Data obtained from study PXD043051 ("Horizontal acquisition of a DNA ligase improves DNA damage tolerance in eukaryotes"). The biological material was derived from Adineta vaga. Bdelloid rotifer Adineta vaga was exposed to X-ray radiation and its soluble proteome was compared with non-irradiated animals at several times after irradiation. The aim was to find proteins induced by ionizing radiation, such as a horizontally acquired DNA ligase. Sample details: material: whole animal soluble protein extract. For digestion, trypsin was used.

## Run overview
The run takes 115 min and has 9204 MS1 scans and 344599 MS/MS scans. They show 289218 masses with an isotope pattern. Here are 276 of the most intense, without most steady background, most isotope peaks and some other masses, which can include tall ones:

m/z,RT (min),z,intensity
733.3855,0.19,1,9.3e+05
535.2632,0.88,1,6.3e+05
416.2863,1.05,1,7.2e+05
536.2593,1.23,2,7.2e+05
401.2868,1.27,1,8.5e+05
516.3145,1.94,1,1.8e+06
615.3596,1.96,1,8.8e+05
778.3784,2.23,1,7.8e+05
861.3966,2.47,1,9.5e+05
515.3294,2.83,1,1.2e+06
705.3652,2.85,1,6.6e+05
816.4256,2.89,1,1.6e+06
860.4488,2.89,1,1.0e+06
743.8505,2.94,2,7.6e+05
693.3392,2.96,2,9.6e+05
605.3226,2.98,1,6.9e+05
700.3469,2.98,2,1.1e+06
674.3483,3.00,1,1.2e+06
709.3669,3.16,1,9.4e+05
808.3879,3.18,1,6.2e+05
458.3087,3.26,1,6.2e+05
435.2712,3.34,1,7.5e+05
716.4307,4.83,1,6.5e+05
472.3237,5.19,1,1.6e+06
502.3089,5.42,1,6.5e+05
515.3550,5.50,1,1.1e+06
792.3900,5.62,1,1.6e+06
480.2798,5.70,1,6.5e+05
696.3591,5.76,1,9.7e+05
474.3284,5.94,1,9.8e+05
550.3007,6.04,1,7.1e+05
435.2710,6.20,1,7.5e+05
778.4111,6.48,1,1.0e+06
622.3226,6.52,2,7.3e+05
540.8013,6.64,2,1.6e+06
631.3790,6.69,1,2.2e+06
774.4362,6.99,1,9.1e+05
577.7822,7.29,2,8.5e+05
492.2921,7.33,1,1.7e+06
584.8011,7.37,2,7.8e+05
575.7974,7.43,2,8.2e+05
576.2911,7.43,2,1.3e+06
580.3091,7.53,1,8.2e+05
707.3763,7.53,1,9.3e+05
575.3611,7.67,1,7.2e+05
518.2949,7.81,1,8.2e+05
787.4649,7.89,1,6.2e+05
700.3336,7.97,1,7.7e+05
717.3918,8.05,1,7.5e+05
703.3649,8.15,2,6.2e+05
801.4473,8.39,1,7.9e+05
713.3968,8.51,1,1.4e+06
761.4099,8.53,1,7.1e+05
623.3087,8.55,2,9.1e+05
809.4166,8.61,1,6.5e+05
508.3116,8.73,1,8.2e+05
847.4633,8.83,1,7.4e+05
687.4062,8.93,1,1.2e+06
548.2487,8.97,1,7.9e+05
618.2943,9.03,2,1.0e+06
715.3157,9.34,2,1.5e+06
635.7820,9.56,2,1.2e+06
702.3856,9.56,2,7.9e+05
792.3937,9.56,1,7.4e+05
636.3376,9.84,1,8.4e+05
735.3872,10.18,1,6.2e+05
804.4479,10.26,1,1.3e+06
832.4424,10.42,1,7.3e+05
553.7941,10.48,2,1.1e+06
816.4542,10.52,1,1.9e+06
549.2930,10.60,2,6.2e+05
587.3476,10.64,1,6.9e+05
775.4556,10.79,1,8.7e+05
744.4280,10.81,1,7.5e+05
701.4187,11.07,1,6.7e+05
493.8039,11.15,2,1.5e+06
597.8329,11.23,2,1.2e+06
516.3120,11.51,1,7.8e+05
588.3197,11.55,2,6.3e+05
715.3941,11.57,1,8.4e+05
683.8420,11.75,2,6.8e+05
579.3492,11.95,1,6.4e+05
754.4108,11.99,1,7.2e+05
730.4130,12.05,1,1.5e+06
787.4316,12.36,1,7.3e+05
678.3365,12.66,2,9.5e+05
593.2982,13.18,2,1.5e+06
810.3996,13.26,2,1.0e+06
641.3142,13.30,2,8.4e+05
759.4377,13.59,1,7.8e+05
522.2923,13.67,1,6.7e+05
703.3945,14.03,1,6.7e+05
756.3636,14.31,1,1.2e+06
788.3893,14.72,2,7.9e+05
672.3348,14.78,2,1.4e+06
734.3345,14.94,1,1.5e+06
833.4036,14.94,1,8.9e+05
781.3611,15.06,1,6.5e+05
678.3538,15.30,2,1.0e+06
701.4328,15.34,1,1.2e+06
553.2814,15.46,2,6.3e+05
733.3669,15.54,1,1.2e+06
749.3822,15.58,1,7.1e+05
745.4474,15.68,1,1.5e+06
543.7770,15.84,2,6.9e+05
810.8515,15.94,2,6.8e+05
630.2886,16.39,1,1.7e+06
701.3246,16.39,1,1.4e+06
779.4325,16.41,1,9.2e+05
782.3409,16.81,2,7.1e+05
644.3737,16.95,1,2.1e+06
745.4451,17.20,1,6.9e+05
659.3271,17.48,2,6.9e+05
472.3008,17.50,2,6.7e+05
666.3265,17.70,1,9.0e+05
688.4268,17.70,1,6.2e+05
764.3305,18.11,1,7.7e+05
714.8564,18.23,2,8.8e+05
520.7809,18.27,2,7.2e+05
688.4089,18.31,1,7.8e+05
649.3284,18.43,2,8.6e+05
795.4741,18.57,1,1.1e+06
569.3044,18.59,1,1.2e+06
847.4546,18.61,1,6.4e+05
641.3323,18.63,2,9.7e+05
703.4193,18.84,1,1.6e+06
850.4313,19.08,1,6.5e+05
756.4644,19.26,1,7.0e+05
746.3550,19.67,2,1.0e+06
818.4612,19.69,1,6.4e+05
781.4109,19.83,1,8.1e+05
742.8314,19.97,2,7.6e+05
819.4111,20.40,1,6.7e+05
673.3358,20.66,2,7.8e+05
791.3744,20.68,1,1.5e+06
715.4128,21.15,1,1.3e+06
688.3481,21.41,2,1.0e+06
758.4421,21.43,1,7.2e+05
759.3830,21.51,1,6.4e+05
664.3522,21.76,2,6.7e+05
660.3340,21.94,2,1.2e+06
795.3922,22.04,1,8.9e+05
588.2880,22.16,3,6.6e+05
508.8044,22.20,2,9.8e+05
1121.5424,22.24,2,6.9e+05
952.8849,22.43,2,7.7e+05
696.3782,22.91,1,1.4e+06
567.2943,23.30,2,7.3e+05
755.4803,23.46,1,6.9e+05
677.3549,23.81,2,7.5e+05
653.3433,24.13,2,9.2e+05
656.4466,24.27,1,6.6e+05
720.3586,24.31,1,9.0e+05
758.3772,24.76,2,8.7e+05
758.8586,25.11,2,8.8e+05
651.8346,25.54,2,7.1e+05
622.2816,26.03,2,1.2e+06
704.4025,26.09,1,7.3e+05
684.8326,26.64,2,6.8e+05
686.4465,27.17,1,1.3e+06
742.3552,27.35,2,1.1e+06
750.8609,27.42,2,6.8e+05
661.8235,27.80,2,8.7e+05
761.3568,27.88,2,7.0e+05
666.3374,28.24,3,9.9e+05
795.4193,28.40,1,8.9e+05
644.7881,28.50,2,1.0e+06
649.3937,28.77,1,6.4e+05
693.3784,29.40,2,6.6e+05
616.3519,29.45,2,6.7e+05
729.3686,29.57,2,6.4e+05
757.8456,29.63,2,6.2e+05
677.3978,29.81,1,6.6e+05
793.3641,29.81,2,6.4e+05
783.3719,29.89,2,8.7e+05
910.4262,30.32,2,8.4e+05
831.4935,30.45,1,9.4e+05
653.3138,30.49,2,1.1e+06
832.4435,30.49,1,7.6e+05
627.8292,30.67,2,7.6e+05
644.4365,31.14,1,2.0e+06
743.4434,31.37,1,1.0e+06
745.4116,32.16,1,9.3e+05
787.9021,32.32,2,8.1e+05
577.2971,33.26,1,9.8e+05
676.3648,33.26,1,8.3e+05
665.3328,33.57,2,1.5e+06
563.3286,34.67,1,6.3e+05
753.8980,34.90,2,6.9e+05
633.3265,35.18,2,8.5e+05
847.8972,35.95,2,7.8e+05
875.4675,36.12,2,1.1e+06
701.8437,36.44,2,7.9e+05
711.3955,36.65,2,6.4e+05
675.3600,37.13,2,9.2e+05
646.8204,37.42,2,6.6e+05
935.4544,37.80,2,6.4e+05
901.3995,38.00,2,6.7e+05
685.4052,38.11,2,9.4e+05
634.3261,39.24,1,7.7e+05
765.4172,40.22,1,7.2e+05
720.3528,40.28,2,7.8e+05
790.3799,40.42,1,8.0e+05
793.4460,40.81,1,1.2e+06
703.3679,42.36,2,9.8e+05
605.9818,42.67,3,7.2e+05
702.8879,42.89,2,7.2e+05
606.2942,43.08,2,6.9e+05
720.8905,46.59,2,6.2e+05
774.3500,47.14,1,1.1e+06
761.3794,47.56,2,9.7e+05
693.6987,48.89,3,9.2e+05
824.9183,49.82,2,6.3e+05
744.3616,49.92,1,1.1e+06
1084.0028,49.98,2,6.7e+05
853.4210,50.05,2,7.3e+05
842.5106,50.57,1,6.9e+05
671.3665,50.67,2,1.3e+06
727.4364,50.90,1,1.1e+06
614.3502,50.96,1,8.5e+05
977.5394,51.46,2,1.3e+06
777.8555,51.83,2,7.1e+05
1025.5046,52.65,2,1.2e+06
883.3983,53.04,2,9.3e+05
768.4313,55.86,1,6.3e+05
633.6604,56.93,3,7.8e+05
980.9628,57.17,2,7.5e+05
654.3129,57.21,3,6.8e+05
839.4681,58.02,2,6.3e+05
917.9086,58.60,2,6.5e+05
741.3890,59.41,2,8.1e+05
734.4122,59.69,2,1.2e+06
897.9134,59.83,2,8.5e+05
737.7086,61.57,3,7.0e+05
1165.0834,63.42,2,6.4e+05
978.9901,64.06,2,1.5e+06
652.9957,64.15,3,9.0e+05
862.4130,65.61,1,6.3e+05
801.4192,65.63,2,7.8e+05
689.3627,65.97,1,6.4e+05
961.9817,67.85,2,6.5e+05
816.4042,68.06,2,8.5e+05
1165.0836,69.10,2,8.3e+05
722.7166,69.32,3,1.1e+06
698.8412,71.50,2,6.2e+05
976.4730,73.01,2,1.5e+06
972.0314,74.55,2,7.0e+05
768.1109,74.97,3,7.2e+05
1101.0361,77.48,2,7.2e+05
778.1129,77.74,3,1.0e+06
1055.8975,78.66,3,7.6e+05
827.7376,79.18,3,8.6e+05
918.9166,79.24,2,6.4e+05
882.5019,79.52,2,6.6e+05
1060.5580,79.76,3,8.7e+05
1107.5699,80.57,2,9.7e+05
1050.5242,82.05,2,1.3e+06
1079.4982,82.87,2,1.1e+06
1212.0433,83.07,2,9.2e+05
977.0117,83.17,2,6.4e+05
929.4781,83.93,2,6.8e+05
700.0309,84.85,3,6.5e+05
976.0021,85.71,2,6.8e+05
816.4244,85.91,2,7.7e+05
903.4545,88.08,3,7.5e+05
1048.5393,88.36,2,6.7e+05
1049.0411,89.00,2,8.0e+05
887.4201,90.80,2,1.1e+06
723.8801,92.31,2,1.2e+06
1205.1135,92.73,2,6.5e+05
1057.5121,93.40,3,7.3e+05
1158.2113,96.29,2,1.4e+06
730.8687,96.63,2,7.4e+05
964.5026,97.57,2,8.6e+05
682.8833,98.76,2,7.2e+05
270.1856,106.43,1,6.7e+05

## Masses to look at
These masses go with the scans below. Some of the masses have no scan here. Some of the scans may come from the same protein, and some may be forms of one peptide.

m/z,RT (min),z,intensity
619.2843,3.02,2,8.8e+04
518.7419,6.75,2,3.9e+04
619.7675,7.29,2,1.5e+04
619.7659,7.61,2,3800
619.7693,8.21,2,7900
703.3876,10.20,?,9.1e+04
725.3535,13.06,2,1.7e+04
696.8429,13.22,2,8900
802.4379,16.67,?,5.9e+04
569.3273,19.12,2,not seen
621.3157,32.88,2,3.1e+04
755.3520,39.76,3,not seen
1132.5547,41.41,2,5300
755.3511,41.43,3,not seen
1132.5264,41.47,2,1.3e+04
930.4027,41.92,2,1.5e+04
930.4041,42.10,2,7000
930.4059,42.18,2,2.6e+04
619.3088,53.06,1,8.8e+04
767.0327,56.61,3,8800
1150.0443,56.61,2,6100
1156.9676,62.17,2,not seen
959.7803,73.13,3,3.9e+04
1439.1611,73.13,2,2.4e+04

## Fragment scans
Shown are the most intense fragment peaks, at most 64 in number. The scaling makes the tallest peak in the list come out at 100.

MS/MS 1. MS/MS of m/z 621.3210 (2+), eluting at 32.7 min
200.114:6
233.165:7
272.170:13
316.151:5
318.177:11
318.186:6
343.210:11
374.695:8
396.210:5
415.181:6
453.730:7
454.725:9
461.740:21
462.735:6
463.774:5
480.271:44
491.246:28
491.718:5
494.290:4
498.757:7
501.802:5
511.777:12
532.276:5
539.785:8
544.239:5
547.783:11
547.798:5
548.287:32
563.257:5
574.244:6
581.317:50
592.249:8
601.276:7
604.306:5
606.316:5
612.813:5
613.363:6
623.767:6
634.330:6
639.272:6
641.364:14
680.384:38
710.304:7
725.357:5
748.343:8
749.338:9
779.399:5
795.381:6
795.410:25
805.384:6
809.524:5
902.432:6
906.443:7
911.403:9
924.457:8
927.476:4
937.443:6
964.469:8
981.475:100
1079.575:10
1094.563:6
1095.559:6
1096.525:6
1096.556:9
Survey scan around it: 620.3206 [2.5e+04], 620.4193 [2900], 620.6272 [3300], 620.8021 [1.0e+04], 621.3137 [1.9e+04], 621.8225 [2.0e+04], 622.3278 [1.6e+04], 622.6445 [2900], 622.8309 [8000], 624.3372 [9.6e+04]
Assignment: none found

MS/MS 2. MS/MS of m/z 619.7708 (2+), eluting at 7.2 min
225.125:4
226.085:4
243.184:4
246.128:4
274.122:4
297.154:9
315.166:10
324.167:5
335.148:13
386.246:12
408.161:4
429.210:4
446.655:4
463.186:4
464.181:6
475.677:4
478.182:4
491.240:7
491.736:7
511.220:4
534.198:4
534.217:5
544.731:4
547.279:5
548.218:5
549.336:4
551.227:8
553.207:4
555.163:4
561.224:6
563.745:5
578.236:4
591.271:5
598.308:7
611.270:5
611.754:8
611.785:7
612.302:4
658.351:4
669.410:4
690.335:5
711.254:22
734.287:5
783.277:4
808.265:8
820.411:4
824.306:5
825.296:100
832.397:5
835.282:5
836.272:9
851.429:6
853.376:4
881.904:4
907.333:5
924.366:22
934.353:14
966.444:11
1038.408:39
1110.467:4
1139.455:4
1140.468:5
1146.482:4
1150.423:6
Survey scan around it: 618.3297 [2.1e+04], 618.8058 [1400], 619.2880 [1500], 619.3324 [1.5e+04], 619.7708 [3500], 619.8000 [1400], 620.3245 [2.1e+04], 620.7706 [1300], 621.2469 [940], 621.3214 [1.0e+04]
Assignment: VTNVNC[Carbamidomethyl]TN[Deamidated]C[Carbamidomethyl]R
Conf.: 0.98
Source protein: Purple acid phosphatase (XAT740_LOCUS3481, A0A813TGH5, Adineta ricciae)
Identified fragments: y2 (335.148); y4 (551.227); y5 (711.254); y6 (825.296); y7 (924.366); y8 (1038.408); y9 (1139.455); b3 (315.166); y4-NH3 (534.198); y6-NH3 (808.265); y7-NH3 (907.333); y9-H2O²⁺ (561.224); b3-H2O (297.154); TNVN internal (429.210); y9 isotope (1140.468)

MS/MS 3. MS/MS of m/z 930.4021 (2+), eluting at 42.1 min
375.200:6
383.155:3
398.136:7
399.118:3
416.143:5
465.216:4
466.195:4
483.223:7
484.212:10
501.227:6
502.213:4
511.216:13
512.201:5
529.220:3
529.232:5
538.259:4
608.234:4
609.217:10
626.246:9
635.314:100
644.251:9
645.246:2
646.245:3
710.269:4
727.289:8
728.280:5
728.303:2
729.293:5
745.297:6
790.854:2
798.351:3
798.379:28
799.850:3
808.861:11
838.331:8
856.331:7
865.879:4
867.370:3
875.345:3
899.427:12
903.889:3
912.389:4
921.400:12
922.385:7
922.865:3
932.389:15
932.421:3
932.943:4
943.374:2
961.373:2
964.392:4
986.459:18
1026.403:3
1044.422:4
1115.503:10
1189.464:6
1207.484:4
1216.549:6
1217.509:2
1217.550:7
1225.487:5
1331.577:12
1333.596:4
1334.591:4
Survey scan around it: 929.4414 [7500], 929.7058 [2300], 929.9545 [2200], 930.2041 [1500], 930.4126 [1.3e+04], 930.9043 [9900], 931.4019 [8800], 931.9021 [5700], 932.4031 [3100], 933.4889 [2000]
Assignment: unassigned

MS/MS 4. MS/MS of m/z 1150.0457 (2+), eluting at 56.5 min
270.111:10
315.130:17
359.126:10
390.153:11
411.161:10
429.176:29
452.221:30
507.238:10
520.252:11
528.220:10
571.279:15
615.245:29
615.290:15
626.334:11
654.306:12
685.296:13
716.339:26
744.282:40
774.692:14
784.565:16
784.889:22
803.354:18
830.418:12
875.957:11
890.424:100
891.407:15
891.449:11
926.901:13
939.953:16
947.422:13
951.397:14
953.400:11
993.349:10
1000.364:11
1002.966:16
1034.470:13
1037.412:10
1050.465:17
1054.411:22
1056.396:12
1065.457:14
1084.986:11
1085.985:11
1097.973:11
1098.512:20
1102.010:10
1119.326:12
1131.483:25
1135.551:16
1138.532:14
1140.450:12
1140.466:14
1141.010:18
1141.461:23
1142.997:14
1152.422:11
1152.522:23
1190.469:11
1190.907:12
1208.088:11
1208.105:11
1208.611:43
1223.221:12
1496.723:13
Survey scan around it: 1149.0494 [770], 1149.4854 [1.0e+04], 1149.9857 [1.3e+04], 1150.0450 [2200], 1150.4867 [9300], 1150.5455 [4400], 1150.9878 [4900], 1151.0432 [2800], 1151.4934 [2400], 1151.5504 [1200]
Assignment: GAYIDPDAPVHIVTGSAGC[Carbamidomethyl]NER
Conf.: 0.60
Source protein: Purple acid phosphatase (XAT740_LOCUS3481, A0A813TGH5, Adineta ricciae), if the peptide is right
Identified fragments: y9 (951.397); y10 (1050.465); y14 (1496.723); y17²⁺ (890.424); b8 (803.354)
Apparently also in the isolation window: NNEAEGEFYLDDGQTYNYR, 2+, precursor 1149.48. Ions: y3 (452.221); y4 (615.290); y5 (716.339); b7 (744.282); b9 (1054.411)

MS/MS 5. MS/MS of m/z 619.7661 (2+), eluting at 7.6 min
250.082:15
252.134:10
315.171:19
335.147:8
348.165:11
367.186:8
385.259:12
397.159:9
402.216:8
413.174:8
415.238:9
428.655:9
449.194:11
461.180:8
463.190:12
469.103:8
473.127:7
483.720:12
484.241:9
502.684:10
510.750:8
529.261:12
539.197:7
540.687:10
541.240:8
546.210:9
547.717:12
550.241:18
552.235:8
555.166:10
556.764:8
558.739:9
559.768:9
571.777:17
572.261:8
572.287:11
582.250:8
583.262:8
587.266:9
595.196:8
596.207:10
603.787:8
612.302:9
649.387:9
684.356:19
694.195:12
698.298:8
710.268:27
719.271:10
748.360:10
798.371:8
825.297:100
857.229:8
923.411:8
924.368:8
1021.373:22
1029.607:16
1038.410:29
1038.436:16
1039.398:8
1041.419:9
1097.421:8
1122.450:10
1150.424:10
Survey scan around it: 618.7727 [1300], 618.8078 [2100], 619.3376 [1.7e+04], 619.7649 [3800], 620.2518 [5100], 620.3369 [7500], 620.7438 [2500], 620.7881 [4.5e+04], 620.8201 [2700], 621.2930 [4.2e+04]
Same precursor as scan 2 and at about the same time. A modification may sit on another residue here, which would move the fragments between the two sites. Recurring here: scan 2's b3, y2, y6, y7 and y8.
Assignment: VTNVN[Deamidated]C[Carbamidomethyl]TNC[Carbamidomethyl]R
Conf.: 0.99
Source protein: Purple acid phosphatase (XAT740_LOCUS3481, A0A813TGH5, Adineta ricciae)
Identified fragments: y2 (335.147); y3 (449.194); y4 (550.241); y5 (710.268); y6 (825.297); y7 (924.368); y8 (1038.410); b3 (315.171); b5 (529.261); y8-NH3 (1021.373)

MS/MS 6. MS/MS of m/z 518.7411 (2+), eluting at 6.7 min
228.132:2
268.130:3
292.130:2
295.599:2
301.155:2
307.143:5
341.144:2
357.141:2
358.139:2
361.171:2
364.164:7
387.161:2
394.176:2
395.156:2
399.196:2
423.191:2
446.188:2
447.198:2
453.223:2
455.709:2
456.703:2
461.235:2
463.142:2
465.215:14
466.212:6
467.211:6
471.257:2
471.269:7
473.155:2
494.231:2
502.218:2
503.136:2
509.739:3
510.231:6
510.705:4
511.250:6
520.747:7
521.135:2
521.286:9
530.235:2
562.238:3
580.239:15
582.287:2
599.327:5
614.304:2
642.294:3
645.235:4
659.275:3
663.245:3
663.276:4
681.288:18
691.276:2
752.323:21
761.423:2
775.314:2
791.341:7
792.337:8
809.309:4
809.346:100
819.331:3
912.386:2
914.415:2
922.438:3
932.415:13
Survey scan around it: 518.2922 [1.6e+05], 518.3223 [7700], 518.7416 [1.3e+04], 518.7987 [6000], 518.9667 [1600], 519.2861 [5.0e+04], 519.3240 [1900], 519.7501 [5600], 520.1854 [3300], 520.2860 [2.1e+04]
Assignment: NIGATDTGC[Carbamidomethyl]K
Conf.: 0.99
Source protein: Uncharacterized protein (EDS130_LOCUS24500, A0A814V2S6, Adineta ricciae)
Identified fragments: y2 (307.143); y3 (364.164); y4 (465.215); y5 (580.239); y6 (681.288); y6²⁺ (341.144); y7 (752.323); y8 (809.346); y9 (922.438); b2 (228.132); y4-H2O (447.198); y6-H2O (663.276); y8-H2O (791.341); b3-NH3 (268.130); prec-H2O²⁺ (509.739); prec-NH3²⁺ (510.231); y8-H2O isotope (792.337)

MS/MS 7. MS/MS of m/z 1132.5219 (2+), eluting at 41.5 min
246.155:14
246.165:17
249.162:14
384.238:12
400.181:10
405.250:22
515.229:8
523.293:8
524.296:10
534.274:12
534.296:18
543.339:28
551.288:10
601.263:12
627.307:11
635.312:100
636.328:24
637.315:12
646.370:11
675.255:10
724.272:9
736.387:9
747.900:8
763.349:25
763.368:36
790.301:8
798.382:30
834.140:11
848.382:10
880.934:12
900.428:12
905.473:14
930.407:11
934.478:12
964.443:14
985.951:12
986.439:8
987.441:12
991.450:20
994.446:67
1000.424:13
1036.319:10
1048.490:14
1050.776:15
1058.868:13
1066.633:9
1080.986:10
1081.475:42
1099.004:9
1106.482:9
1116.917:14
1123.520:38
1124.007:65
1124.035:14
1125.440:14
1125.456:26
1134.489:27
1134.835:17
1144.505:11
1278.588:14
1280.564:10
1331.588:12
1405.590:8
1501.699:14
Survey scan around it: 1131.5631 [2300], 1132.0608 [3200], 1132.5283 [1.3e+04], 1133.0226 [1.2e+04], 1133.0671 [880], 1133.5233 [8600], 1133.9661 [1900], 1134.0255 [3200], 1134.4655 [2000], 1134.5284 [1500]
Assignment: YIKENS[Formyl]GIDTESTYPYEAR
Conf.: 0.45
Other candidates: YIKENS[Formyl]GLDTESTYPYEAR, probability 0.45
The I/L forms fit the peaks equally well.
Source protein: Uncharacterized protein (EDS130_LOCUS24500, A0A814V2S6, Adineta ricciae)
Identified fragments (best match): y2 (246.155); y5 (635.312); y6 (798.382); y8 (986.439); y11 (1331.588); y13 (1501.699); y16²⁺ (930.407); y17²⁺ (994.446); b3 (405.250); b4 (534.296); b6 (763.368); b9 (1048.490); b11 (1278.588); y17-NH3²⁺ (985.951); a2 (249.162); prec-H2O²⁺ (1123.520); prec-NH3²⁺ (1124.007); NS[Formyl]GI internal (400.181)

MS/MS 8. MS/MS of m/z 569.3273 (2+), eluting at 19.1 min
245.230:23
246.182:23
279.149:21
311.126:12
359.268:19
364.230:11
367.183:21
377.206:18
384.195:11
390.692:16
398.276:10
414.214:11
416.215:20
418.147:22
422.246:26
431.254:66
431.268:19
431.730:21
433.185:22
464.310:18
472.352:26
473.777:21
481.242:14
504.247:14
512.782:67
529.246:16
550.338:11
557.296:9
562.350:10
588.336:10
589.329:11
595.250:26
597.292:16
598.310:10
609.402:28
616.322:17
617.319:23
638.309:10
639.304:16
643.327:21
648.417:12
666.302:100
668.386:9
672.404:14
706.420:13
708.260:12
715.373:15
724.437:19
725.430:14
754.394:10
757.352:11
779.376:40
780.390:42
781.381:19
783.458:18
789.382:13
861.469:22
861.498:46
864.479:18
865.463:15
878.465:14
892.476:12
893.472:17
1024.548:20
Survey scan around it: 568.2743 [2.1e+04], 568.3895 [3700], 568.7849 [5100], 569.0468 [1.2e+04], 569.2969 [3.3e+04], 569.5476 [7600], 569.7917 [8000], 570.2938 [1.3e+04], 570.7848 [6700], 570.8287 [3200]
Assignment: LYHDHLLVK
Conf.: 0.99
Source protein: Phytanoyl-CoA dioxygenase (EDS130_LOCUS25809, A0A814X1A4, Adineta ricciae)
Identified fragments: y2 (246.182); y3 (359.268); y4 (472.352); y5 (609.402); y6 (724.437); y7 (861.498); y7²⁺ (431.254); y8 (1024.548); y8²⁺ (512.782); b3 (414.214); b4 (529.246); b5 (666.302); b6 (779.376); b7 (892.476); y6-H2O (706.420); y7-H2O²⁺ (422.246); a5 (638.309); a7 (864.479)

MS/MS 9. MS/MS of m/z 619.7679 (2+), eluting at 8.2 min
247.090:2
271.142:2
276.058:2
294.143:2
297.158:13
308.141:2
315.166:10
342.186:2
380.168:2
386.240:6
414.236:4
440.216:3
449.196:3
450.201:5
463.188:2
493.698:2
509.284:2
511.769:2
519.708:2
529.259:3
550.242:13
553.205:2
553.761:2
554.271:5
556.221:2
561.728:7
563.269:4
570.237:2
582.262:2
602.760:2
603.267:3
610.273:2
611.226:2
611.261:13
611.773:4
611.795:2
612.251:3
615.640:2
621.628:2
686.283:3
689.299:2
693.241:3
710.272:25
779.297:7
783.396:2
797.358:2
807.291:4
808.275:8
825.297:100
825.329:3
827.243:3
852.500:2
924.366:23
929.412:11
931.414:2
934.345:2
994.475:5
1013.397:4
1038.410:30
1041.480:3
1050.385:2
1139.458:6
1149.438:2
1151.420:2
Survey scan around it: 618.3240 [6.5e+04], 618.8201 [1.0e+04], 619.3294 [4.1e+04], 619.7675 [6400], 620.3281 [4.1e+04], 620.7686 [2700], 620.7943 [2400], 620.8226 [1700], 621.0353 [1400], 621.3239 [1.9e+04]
Same precursor as scan 5. Shared peaks include scan 5's b3, b5, y3, y4, y5, y6, y7 and y8.
Assignment: VTNVN[Deamidated]C[Carbamidomethyl]TNC[Carbamidomethyl]R
Conf.: 0.99
Source protein: Purple acid phosphatase (XAT740_LOCUS3481, A0A813TGH5, Adineta ricciae)
Identified fragments: y3 (449.196); y4 (550.242); y5 (710.272); y6 (825.297); y7 (924.366); y8 (1038.410); y8²⁺ (519.708); y9 (1139.458); y9²⁺ (570.237); b3 (315.166); b4 (414.236); b5 (529.259); b6 (689.299); y5-NH3 (693.241); y6-H2O (807.291); y6-NH3 (808.275); y9-NH3²⁺ (561.728); b3-H2O (297.158); a4 (386.240); prec-NH3²⁺ (611.261)

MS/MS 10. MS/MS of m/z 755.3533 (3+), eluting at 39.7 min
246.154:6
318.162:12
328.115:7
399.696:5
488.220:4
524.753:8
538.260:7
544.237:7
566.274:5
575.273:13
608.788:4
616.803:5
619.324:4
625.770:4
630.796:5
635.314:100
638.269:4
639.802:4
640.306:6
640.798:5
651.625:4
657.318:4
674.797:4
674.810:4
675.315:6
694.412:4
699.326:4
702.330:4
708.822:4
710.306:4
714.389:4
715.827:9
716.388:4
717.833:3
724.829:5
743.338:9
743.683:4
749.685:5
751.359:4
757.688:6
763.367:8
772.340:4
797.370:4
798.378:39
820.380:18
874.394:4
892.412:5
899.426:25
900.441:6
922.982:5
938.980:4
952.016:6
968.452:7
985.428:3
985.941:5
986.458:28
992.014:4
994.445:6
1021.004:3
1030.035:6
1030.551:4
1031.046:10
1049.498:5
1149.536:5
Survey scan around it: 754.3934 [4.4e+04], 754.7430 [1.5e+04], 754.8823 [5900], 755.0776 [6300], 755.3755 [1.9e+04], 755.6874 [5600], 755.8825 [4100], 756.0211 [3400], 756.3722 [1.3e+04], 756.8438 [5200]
Assignment: YIKENS[Formyl]GIDTESTYPYEAR
Conf.: 0.70
Other candidates: [Formyl]-YIKENSGIDTESTYPYEAR, probability 0.10; YIK[Formyl]ENSGIDTESTYPYEAR, probability 0.05; YIK[Formyl]ENSGLDTESTYPYEAR, probability 0.05
Source protein: Uncharacterized protein (EDS130_LOCUS24500, A0A814V2S6, Adineta ricciae)
Identified fragments (best match): y2 (246.154); y4 (538.260); y5 (635.314); y5²⁺ (318.162); y6 (798.378); y6²⁺ (399.696); y7 (899.426); y8 (986.458); y10²⁺ (608.788); y13²⁺ (751.359); y17²⁺ (994.445); b6 (763.367); b7 (820.380); b9²⁺ (524.753); b10 (1149.536); b10²⁺ (575.273); b11²⁺ (639.802); y8-H2O (968.452); y17-H2O²⁺ (985.428); y17-NH3²⁺ (985.941); b10-H2O²⁺ (566.274); b11-H2O²⁺ (630.796); b12-NH3²⁺ (674.797); b13-H2O²⁺ (724.829); prec-NH3³⁺ (749.685)

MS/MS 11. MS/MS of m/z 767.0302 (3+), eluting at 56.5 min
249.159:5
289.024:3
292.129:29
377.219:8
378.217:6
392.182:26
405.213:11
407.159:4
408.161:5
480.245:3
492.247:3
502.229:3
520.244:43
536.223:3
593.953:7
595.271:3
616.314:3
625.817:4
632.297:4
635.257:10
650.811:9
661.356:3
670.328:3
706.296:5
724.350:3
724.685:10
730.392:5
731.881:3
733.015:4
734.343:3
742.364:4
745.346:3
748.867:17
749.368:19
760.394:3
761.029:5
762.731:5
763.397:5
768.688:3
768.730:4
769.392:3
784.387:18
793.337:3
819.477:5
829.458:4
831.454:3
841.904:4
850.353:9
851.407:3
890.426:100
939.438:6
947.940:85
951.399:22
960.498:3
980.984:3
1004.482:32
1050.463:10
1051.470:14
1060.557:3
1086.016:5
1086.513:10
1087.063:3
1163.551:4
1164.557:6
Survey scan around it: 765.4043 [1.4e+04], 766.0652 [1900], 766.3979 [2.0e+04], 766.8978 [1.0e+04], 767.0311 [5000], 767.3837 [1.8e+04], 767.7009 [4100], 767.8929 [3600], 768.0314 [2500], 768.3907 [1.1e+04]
Assignment: GAYIDPDAPVHIVTGSAGC[Carbamidomethyl]NER
Conf.: 0.99
Source protein: Purple acid phosphatase (XAT740_LOCUS3481, A0A813TGH5, Adineta ricciae)
Identified fragments: y5 (635.257); y6 (706.296); y7 (793.337); y8 (850.353); y9 (951.399); y10 (1050.463); y11 (1163.551); y12²⁺ (650.811); y14²⁺ (748.867); y15²⁺ (784.387); y16²⁺ (841.904); y17²⁺ (890.426); y18²⁺ (947.940); y19²⁺ (1004.482); y20²⁺ (1086.016); y20³⁺ (724.350); b3 (292.129); b4 (405.213); b5 (520.244); y18-NH3²⁺ (939.438); b5-H2O (502.229); b12-H2O²⁺ (616.314); a4 (377.219); a5 (492.247); prec-H2O³⁺ (761.029); YID internal (392.182); PDAPV internal (480.245); y14²⁺ isotope (749.368); y20²⁺ isotope (1086.513)

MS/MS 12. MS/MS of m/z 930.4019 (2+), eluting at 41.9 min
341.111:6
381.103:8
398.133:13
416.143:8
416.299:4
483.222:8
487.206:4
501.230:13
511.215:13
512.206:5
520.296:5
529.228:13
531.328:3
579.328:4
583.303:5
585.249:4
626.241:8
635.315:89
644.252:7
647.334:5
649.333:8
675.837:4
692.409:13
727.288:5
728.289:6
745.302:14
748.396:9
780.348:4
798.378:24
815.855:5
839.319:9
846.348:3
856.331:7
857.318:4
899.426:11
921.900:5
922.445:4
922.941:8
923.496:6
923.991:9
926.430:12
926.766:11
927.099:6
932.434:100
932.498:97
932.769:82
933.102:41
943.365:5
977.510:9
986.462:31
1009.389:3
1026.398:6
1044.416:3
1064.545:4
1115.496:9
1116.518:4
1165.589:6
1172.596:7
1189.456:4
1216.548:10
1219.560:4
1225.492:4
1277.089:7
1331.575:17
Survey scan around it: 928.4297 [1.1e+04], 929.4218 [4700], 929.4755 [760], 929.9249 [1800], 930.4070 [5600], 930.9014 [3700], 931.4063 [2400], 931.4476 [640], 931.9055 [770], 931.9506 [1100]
Assignment: ENS[Formyl]GIDTESTYPYEAR
Conf.: 0.50
Other candidates: [Formyl]-ENSGIDTESTYPYEAR, probability 0.20; [Formyl]-ENSGLDTESTYPYEAR, probability 0.20
Source protein: Uncharacterized protein (EDS130_LOCUS24500, A0A814V2S6, Adineta ricciae)
Identified fragments (best match): y5 (635.315); y6 (798.378); y7 (899.426); y8 (986.462); y9 (1115.496); y10 (1216.548); y11 (1331.575); b4 (416.143); b5 (529.228); b6 (644.252); b7 (745.302); b11 (1225.492); b3-H2O (341.111); b4-H2O (398.133); b5-H2O (511.215); b6-H2O (626.241); b7-H2O (727.288); b8-H2O (856.331); b8-NH3 (857.318); b9-H2O (943.365); b10-H2O (1044.416); a5 (501.230)

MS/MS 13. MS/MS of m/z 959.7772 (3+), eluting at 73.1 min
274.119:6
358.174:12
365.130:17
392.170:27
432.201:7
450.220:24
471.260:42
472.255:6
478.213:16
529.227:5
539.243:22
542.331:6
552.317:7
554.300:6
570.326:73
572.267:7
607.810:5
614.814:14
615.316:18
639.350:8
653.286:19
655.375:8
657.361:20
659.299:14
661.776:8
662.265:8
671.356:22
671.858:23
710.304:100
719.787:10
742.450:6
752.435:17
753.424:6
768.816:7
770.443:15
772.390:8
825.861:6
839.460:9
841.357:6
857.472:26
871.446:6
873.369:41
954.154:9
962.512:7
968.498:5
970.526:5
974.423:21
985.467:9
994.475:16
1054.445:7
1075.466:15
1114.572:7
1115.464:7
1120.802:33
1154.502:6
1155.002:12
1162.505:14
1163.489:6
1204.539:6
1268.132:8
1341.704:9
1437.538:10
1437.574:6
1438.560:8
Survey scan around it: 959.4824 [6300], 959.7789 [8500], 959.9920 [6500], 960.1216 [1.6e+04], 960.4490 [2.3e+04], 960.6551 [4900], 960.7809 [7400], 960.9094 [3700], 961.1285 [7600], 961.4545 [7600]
Assignment: TQQLVSLSEQNLVDC[Carbamidomethyl]STTYGNFGC[Carbamidomethyl]R
Conf.: 0.99
Source protein: a variant or close relative of Uncharacterized protein (EDS130_LOCUS24500, A0A814V2S6, Adineta ricciae)
Identified fragments: y3 (392.170); y4 (539.243); y5 (653.286); y6 (710.304); y7 (873.369); y8 (974.423); y9 (1075.466); y10 (1162.505); y11²⁺ (661.776); y12 (1437.538); y13²⁺ (768.816); y18²⁺ (1054.445); y20²⁺ (1154.502); b3 (358.174); b4 (471.260); b5 (570.326); b6 (657.361); b7 (770.443); b8 (857.472); b10 (1114.572); b12 (1341.704); y9-H2O²⁺ (529.227); b5-H2O (552.317); b6-H2O (639.350); b7-H2O (752.435); b7-NH3 (753.424); b8-H2O (839.460); b9-H2O (968.498); a5 (542.331); a7 (742.450); FGC[Carbamidomethyl] internal (365.130); y20²⁺ isotope (1155.002)

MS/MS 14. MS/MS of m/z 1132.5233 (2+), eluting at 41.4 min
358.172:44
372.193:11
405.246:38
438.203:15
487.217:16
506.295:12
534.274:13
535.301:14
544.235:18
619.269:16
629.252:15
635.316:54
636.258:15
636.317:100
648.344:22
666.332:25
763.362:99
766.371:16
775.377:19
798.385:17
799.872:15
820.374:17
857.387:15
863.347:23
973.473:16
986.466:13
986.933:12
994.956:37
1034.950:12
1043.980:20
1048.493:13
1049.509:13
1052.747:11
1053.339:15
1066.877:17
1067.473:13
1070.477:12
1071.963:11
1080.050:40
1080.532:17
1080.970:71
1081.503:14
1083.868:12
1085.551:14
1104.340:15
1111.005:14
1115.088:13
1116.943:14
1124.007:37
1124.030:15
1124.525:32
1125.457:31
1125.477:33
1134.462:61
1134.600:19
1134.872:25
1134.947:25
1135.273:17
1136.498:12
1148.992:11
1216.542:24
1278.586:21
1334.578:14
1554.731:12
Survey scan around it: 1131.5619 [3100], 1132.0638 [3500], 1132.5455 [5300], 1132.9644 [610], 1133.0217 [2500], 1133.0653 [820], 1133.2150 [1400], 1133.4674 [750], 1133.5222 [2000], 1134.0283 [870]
Assignment: YIKENS[Formyl]GIDTESTYPYEAR
Conf.: 0.20
Other candidates: YIKENS[Formyl]GLDTESTYPYEAR, probability 0.20
The I/L forms fit the peaks equally well.
Source protein: Uncharacterized protein (EDS130_LOCUS24500, A0A814V2S6, Adineta ricciae), if the peptide is right
Identified fragments (best match): y5 (635.316); y6 (798.385); y8 (986.466); y10 (1216.542); b3 (405.246); b5 (648.344); b6 (763.362); b7 (820.374); b9 (1048.493); b11 (1278.586); y3-NH3 (358.172); prec-NH3²⁺ (1124.007); KENS[Formyl] internal (487.217)

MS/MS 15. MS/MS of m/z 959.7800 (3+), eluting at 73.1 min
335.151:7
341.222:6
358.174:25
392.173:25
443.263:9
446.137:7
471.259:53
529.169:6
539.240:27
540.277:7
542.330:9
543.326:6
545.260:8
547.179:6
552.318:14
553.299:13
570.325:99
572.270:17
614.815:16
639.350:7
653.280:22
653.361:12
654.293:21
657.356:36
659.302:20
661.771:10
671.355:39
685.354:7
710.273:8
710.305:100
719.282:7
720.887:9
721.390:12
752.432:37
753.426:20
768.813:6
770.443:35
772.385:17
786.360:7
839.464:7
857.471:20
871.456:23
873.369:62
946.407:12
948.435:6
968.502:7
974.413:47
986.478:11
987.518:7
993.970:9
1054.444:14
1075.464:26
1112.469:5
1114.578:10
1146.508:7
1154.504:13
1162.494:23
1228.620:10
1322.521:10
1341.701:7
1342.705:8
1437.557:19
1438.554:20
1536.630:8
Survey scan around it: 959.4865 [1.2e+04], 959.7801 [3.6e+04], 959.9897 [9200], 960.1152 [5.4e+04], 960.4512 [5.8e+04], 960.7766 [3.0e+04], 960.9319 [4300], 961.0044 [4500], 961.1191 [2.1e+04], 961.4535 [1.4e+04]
Same precursor as scan 13 and at about the same time. Recurring here: that scan's y8, y9, y10, y11²⁺, y12, y13²⁺, y18²⁺ and y20²⁺.
Assignment: TQQLVSLSEQNLVDC[Carbamidomethyl]STTYGNFGC[Carbamidomethyl]R
Conf.: 0.99
Source protein: a variant or close relative of Uncharacterized protein (EDS130_LOCUS24500, A0A814V2S6, Adineta ricciae)
Identified fragments: y2 (335.151); y3 (392.173); y4 (539.240); y5 (653.280); y6 (710.305); y7 (873.369); y8 (974.413); y9 (1075.464); y10 (1162.494); y11 (1322.521); y11²⁺ (661.771); y12 (1437.557); y12²⁺ (719.282); y13 (1536.630); y13²⁺ (768.813); y16²⁺ (946.407); y18²⁺ (1054.444); y20²⁺ (1154.504); b3 (358.174); b4 (471.259); b5 (570.325); b6 (657.356); b7 (770.443); b8 (857.471); b10 (1114.578); b11 (1228.620); b12 (1341.701); y12-H2O²⁺ (710.273); b5-H2O (552.318); b5-NH3 (553.299); b6-H2O (639.350); b7-H2O (752.432); b8-H2O (839.464); b9-H2O (968.502); a4 (443.263); a5 (542.330); b12 isotope (1342.705); y12 isotope (1438.554)

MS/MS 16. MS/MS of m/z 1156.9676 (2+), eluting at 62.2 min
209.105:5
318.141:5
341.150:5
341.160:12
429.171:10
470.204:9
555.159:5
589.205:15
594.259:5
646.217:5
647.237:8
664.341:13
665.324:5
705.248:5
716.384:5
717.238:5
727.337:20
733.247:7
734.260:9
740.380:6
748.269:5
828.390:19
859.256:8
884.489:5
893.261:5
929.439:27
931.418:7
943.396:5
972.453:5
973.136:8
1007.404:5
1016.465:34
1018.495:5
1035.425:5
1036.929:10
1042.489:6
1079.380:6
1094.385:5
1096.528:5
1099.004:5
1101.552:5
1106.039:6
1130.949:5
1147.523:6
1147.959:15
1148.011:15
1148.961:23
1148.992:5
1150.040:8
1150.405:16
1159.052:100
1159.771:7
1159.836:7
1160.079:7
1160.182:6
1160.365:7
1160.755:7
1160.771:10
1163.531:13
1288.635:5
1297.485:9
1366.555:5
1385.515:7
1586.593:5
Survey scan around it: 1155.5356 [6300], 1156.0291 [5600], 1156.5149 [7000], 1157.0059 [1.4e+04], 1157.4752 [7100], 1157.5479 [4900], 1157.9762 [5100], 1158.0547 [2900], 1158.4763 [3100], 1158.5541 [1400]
Assignment: DQGQC[Carbamidomethyl]GSC[Carbamidomethyl]WAFSTTGSLEGQH
Conf.: 0.99
Source protein: Uncharacterized protein (EDS130_LOCUS24500, A0A814V2S6, Adineta ricciae)
Identified fragments: y3 (341.160); y4 (470.204); y7 (727.337); y8 (828.390); y9 (929.439); y10 (1016.465); y11 (1163.531); y19²⁺ (1035.425); b4 (429.171); b5 (589.205); b6 (646.217); b7 (733.247); b9 (1079.380); b10 (1150.405); b11 (1297.485); b14 (1586.593); prec-H2O²⁺ (1147.959)

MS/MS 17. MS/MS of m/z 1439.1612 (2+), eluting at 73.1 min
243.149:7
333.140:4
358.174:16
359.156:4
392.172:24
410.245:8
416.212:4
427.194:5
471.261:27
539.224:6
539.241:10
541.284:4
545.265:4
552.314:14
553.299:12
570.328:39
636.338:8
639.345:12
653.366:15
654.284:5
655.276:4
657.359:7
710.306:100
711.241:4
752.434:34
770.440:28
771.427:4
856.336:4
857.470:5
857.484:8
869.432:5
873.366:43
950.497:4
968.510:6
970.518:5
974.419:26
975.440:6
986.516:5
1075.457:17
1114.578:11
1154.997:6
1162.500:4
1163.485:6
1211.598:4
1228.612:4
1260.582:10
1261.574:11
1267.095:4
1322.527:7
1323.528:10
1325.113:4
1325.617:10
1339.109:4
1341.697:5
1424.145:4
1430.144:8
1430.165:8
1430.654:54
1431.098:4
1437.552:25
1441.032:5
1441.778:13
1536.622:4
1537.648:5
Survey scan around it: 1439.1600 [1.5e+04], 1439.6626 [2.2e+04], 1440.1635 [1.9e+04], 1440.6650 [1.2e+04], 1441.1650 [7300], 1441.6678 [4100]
Same neutral mass as scan 13, in a different charge state and at about the same time. The peaks in common include scan 13's y3, y4, y6, y7, y8, y9, y10 and y12.
Assignment: TQQLVSLSEQNLVDC[Carbamidomethyl]STTYGNFGC[Carbamidomethyl]R
Conf.: 0.99
Source protein: a variant or close relative of Uncharacterized protein (EDS130_LOCUS24500, A0A814V2S6, Adineta ricciae)
Identified fragments: y3 (392.172); y4 (539.241); y6 (710.306); y7 (873.366); y8 (974.419); y9 (1075.457); y10 (1162.500); y11 (1322.527); y12 (1437.552); y13 (1536.622); y22²⁺ (1260.582); b3 (358.174); b4 (471.261); b5 (570.328); b6 (657.359); b7 (770.440); b8 (857.470); b9 (986.516); b10 (1114.578); b11 (1228.612); b12 (1341.697); y7-NH3 (856.336); b5-H2O (552.314); b5-NH3 (553.299); b6-H2O (639.345); b7-H2O (752.434); b9-H2O (968.510); b11-NH3 (1211.598); prec-H2O²⁺ (1430.165); prec-NH3²⁺ (1430.654); y11 isotope (1323.528)

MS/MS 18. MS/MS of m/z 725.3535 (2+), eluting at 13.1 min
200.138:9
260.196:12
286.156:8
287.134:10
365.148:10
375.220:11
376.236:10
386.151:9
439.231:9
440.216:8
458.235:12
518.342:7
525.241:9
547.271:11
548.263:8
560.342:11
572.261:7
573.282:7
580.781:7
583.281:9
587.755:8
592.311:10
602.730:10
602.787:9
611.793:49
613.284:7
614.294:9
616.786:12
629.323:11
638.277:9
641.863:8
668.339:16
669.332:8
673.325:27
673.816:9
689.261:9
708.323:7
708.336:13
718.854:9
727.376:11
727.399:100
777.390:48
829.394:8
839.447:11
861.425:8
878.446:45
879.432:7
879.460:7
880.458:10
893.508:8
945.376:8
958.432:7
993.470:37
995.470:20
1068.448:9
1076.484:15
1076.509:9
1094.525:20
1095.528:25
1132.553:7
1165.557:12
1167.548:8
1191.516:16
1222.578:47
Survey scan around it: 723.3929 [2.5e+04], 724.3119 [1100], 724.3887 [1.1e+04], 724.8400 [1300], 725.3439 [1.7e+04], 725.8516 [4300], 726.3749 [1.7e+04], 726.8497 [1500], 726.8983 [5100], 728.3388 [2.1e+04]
Compared with scan 6, the neutral mass is about 413.22 Da heavier. Moved by the same mass: that scan's y3 to 777.390 (y6 here), y4 to 878.446 (y7 here), y5 to 993.470 (y8 here), y6 to 1094.525 (y9 here), y7 to 1165.557 (y10 here).
Assignment: NIGATDTGC[Carbamidomethyl]K[Carbamidomethyl]DIK
Conf.: 0.70
Source protein: Uncharacterized protein (EDS130_LOCUS24500, A0A814V2S6, Adineta ricciae), if the peptide is right
Identified fragments: y2 (260.196); y3 (375.220); y4 (560.342); y6 (777.390); y7 (878.446); y8 (993.470); y9 (1094.525); y10 (1165.557); y10²⁺ (583.281); y11 (1222.578); y11²⁺ (611.793); y12²⁺ (668.339); b6 (572.261); b7 (673.325); y7-NH3 (861.425); y9-H2O (1076.509); y11-H2O²⁺ (602.787); b5-H2O (439.231); b5-NH3 (440.216); a2 (200.138); y9 isotope (1095.528)

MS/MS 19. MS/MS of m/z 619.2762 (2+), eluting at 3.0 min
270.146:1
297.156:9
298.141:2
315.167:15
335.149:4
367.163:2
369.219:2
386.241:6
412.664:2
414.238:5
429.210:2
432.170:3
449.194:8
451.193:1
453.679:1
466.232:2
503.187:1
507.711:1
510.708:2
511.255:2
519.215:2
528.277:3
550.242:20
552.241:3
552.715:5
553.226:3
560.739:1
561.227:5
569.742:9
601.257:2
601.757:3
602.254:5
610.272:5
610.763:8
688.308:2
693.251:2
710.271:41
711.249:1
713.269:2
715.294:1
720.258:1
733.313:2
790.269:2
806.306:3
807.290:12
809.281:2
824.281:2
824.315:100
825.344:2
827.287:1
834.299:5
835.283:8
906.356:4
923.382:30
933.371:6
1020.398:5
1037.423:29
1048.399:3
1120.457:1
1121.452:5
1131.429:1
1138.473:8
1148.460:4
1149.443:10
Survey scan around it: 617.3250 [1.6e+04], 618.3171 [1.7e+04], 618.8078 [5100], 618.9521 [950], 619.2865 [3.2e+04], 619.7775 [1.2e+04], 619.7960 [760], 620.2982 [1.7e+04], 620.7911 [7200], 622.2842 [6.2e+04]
Relative to scan 5, this peptide measures about 0.98 Da lighter. Recurring here: that scan's b3, y2, y3, y4 and y5. Moved by the same mass: scan 5's b5 to 528.277, y6 to 824.315, y7 to 923.382, y8 to 1037.423.
Assignment: VTNVNC[Carbamidomethyl]TNC[Carbamidomethyl]R
Conf.: 0.99
Source protein: Purple acid phosphatase (XAT740_LOCUS3481, A0A813TGH5, Adineta ricciae)
Identified fragments: y2 (335.149); y3 (449.194); y4 (550.242); y5 (710.271); y6 (824.315); y6²⁺ (412.664); y7 (923.382); y8 (1037.423); y8²⁺ (519.215); y9 (1138.473); y9²⁺ (569.742); b3 (315.167); b4 (414.238); b5 (528.277); b6 (688.308); y3-NH3 (432.170); y5-NH3 (693.251); y6-H2O (806.306); y6-NH3 (807.290); y7-NH3 (906.356); y7-NH3²⁺ (453.679); y8-NH3 (1020.398); y8-NH3²⁺ (510.708); y9-H2O (1120.457); y9-NH3 (1121.452); y9-H2O²⁺ (560.739); y9-NH3²⁺ (561.227); b3-H2O (297.156); b3-NH3 (298.141); b5-NH3 (511.255); a4 (386.241); prec-H2O²⁺ (610.272); prec-NH3²⁺ (610.763); TNVN internal (429.210)

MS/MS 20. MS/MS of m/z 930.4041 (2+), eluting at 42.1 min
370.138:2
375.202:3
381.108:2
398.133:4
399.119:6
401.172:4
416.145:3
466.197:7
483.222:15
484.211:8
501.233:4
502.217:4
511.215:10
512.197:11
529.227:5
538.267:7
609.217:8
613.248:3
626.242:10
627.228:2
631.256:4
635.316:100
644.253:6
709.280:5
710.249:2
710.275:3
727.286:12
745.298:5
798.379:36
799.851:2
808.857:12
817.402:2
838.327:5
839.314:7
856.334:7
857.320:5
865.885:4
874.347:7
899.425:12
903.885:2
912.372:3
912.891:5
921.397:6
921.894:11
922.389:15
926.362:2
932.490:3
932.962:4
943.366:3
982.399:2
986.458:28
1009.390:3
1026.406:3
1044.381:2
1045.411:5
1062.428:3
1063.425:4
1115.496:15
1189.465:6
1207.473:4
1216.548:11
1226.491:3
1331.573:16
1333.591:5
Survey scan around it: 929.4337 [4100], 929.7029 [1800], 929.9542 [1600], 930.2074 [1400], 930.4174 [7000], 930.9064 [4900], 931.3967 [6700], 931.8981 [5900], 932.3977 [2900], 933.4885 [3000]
Assignment: ENS[Formyl]GIDTESTYPYEAR
Conf.: 0.45
Other candidates: ENS[Formyl]GLDTESTYPYEAR, probability 0.45
The I/L forms fit the peaks equally well.
Source protein: Uncharacterized protein (EDS130_LOCUS24500, A0A814V2S6, Adineta ricciae)
Identified fragments (best match): y3 (375.202); y4 (538.267); y5 (635.316); y6 (798.379); y7 (899.425); y8 (986.458); y9 (1115.496); y10 (1216.548); y11 (1331.573); y14²⁺ (808.857); y15²⁺ (865.885); b4 (416.145); b5 (529.227); b6 (644.253); b7 (745.298); b8 (874.347); b10 (1062.428); y14-H2O²⁺ (799.851); b4-H2O (398.133); b4-NH3 (399.119); b5-H2O (511.215); b5-NH3 (512.197); b6-H2O (626.242); b6-NH3 (627.228); b7-H2O (727.286); b8-H2O (856.334); b8-NH3 (857.320); b9-H2O (943.366); b10-NH3 (1045.411); b11-H2O (1207.473); a5 (501.233); prec-H2O²⁺ (921.397); prec-NH3²⁺ (921.894); prec-NH3²⁺ isotope (922.389); b10 isotope (1063.425)

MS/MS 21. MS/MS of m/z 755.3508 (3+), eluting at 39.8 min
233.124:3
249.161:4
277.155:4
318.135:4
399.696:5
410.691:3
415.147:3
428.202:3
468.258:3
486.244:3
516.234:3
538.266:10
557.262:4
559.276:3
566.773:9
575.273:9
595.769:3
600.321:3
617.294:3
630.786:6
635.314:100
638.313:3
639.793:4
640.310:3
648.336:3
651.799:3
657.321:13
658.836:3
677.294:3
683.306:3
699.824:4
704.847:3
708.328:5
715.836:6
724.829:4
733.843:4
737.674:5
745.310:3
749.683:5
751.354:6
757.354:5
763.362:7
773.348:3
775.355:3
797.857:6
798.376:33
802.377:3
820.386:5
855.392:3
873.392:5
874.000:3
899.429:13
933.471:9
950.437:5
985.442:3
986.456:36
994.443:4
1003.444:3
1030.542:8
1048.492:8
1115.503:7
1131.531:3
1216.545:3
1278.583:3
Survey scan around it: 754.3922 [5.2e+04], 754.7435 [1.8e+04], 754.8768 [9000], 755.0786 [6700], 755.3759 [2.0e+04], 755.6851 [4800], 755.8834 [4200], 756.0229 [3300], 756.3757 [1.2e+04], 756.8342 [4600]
Assignment: YIKENS[Formyl]GIDTESTYPYEAR
Conf.: 0.45
Other candidates: YIKENS[Formyl]GLDTESTYPYEAR, probability 0.45
The I/L forms fit the peaks equally well.
Source protein: Uncharacterized protein (EDS130_LOCUS24500, A0A814V2S6, Adineta ricciae)
Identified fragments (best match): y4 (538.266); y5 (635.314); y6 (798.376); y6²⁺ (399.696); y7 (899.429); y8 (986.456); y9 (1115.503); y10 (1216.545); y13²⁺ (751.354); y17²⁺ (994.443); b2 (277.155); b5 (648.336); b6 (763.362); b7 (820.386); b7²⁺ (410.691); b8 (933.471); b9 (1048.492); b10²⁺ (575.273); b11 (1278.583); b11²⁺ (639.793); b12²⁺ (683.306); b13²⁺ (733.843); y5-H2O (617.294); y17-H2O²⁺ (985.442); b7-H2O (802.377); b9-NH3²⁺ (516.234); b10-H2O (1131.531); b11-H2O²⁺ (630.786); b13-H2O²⁺ (724.829); b15-NH3²⁺ (855.392); a2 (249.161); prec-NH3³⁺ (749.683)

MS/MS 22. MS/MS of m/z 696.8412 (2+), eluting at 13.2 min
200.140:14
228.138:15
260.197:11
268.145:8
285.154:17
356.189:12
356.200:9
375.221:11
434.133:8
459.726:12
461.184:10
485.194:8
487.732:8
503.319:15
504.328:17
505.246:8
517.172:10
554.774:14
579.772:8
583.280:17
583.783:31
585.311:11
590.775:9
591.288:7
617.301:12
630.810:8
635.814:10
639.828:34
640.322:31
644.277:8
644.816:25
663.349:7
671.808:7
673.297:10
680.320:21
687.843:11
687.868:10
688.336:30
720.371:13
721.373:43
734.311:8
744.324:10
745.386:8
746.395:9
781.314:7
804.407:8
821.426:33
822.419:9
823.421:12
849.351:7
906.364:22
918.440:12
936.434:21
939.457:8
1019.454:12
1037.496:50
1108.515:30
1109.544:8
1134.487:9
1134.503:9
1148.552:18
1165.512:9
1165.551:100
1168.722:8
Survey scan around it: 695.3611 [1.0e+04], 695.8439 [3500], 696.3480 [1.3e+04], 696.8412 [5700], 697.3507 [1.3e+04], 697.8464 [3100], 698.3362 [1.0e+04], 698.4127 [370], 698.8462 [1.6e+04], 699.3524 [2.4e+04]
Against scan 6, the neutral mass is about 356.20 Da heavier. Recurring here: that scan's b2. Shifted by that mass: that scan's y2 to 663.349 (y5 here), y3 to 720.371 (y6 here), y4 to 821.426 (y7 here), y5 to 936.434 (y8 here), y6 to 1037.496 (y9 here).
Assignment: NIGATDTGC[Carbamidomethyl]KDIK
Conf.: 0.99
Source protein: Uncharacterized protein (EDS130_LOCUS24500, A0A814V2S6, Adineta ricciae)
Identified fragments: y2 (260.197); y3 (375.221); y4 (503.319); y5 (663.349); y6 (720.371); y7 (821.426); y8 (936.434); y9 (1037.496); y10 (1108.515); y10²⁺ (554.774); y11 (1165.551); y11²⁺ (583.280); y12²⁺ (639.828); b2 (228.138); b3 (285.154); b4 (356.189); y7-NH3 (804.407); y8-H2O (918.440); y8-H2O²⁺ (459.726); y12-H2O²⁺ (630.810); a2 (200.140); prec-H2O²⁺ (687.843); prec-NH3²⁺ (688.336); DTGC[Carbamidomethyl] internal (434.133); GC[Carbamidomethyl]KD internal (461.184)

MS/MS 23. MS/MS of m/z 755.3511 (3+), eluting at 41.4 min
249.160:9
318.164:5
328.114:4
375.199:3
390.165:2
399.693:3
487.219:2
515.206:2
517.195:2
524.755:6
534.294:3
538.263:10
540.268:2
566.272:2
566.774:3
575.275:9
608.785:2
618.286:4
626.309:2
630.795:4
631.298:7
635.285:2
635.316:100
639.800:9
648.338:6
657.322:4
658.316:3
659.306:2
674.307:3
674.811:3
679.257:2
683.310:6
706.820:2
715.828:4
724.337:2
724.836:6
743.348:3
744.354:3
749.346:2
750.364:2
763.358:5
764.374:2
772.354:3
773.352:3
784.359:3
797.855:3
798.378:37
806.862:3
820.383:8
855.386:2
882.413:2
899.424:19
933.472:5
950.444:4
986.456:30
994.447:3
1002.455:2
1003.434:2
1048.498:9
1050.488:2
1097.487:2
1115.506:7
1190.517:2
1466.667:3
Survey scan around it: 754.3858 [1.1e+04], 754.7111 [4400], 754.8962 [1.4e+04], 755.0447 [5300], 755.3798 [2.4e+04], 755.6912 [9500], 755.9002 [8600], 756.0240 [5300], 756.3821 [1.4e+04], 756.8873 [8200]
Assignment: YIKENS[Formyl]GIDTESTYPYEAR
Conf.: 0.45
Other candidates: YIKENS[Formyl]GLDTESTYPYEAR, probability 0.45
The I/L forms fit the peaks equally well.
Source protein: Uncharacterized protein (EDS130_LOCUS24500, A0A814V2S6, Adineta ricciae)
Identified fragments (best match): y3 (375.199); y4 (538.263); y5 (635.316); y5²⁺ (318.164); y6 (798.378); y6²⁺ (399.693); y7 (899.424); y8 (986.456); y9 (1115.506); y10²⁺ (608.785); y17²⁺ (994.447); b4 (534.294); b5 (648.338); b6 (763.358); b7 (820.383); b8 (933.472); b9 (1048.498); b9²⁺ (524.755); b10²⁺ (575.275); b11²⁺ (639.800); b12²⁺ (683.310); b13 (1466.667); y5-NH3 (618.286); y7-NH3 (882.413); y9-H2O (1097.487); b10-H2O²⁺ (566.272); b11-H2O²⁺ (630.795); b12-H2O²⁺ (674.307); b12-NH3²⁺ (674.811); b13-H2O²⁺ (724.836); b14-NH3²⁺ (806.862); b15-NH3²⁺ (855.386); a2 (249.160); prec-H2O³⁺ (749.346); PYE internal (390.165); KENS[Formyl] internal (487.219); b11-H2O²⁺ isotope (631.298)

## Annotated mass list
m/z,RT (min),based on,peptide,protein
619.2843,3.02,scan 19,VTNVNC[Carbamidomethyl]TNC[Carbamidomethyl]R,Purple acid phosphatase (A0A813TGH5)
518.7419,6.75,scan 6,NIGATDTGC[Carbamidomethyl]K,Uncharacterized protein (A0A814V2S6)
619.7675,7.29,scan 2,VTNVNC[Carbamidomethyl]TN[Deamidated]C[Carbamidomethyl]R,Purple acid phosphatase (A0A813TGH5)
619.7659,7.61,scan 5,VTNVN[Deamidated]C[Carbamidomethyl]TNC[Carbamidomethyl]R,Purple acid phosphatase (A0A813TGH5)
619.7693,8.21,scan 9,VTNVN[Deamidated]C[Carbamidomethyl]TNC[Carbamidomethyl]R,Purple acid phosphatase (A0A813TGH5)
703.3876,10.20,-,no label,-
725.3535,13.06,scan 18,NIGATDTGC[Carbamidomethyl]K[Carbamidomethyl]DIK (uncertain),"Uncharacterized protein (A0A814V2S6), if the peptide is right"
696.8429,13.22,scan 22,NIGATDTGC[Carbamidomethyl]KDIK,Uncharacterized protein (A0A814V2S6)
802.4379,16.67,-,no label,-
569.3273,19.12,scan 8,LYHDHLLVK,Phytanoyl-CoA dioxygenase (A0A814X1A4)
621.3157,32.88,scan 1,no label,-
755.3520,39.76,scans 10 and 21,YIKENS[Formyl]GIDTESTYPYEAR (site uncertain),Uncharacterized protein (A0A814V2S6)
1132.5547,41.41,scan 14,YIKENS[Formyl]GIDTESTYPYEAR (only a guess),"Uncharacterized protein (A0A814V2S6), if the peptide is right"
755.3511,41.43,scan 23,YIKENS[Formyl]GIDTESTYPYEAR (I or L uncertain),Uncharacterized protein (A0A814V2S6)
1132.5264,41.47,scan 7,YIKENS[Formyl]GIDTESTYPYEAR (I or L uncertain),Uncharacterized protein (A0A814V2S6)
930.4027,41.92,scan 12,ENS[Formyl]GIDTESTYPYEAR (site uncertain),Uncharacterized protein (A0A814V2S6)
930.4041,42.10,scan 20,ENS[Formyl]GIDTESTYPYEAR (I or L uncertain),Uncharacterized protein (A0A814V2S6)
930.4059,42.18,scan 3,no label,-
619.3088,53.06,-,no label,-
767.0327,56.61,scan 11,GAYIDPDAPVHIVTGSAGC[Carbamidomethyl]NER,Purple acid phosphatase (A0A813TGH5)
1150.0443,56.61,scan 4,GAYIDPDAPVHIVTGSAGC[Carbamidomethyl]NER (uncertain),"Purple acid phosphatase (A0A813TGH5), if the peptide is right"
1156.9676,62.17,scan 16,DQGQC[Carbamidomethyl]GSC[Carbamidomethyl]WAFSTTGSLEGQH,Uncharacterized protein (A0A814V2S6)
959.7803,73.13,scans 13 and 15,TQQLVSLSEQNLVDC[Carbamidomethyl]STTYGNFGC[Carbamidomethyl]R,a variant or close relative of Uncharacterized protein (A0A814V2S6)
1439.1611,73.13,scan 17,TQQLVSLSEQNLVDC[Carbamidomethyl]STTYGNFGC[Carbamidomethyl]R,a variant or close relative of Uncharacterized protein (A0A814V2S6)

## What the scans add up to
- Scans 2, 5, 9, 11 and 19: 2 peptides of Purple acid phosphatase (XAT740_LOCUS3481, A0A813TGH5, Adineta ricciae). These scans cover residues 364-385 and 454-463 of its 576 residues. Scan 4 may belong here too.
- Scans 6, 7, 10, 12, 13, 15, 16, 17, 20, 21, 22 and 23: 6 peptides of Uncharacterized protein (EDS130_LOCUS24500, A0A814V2S6, Adineta ricciae) or of its close relatives. Scans 14 and 18 may belong here too.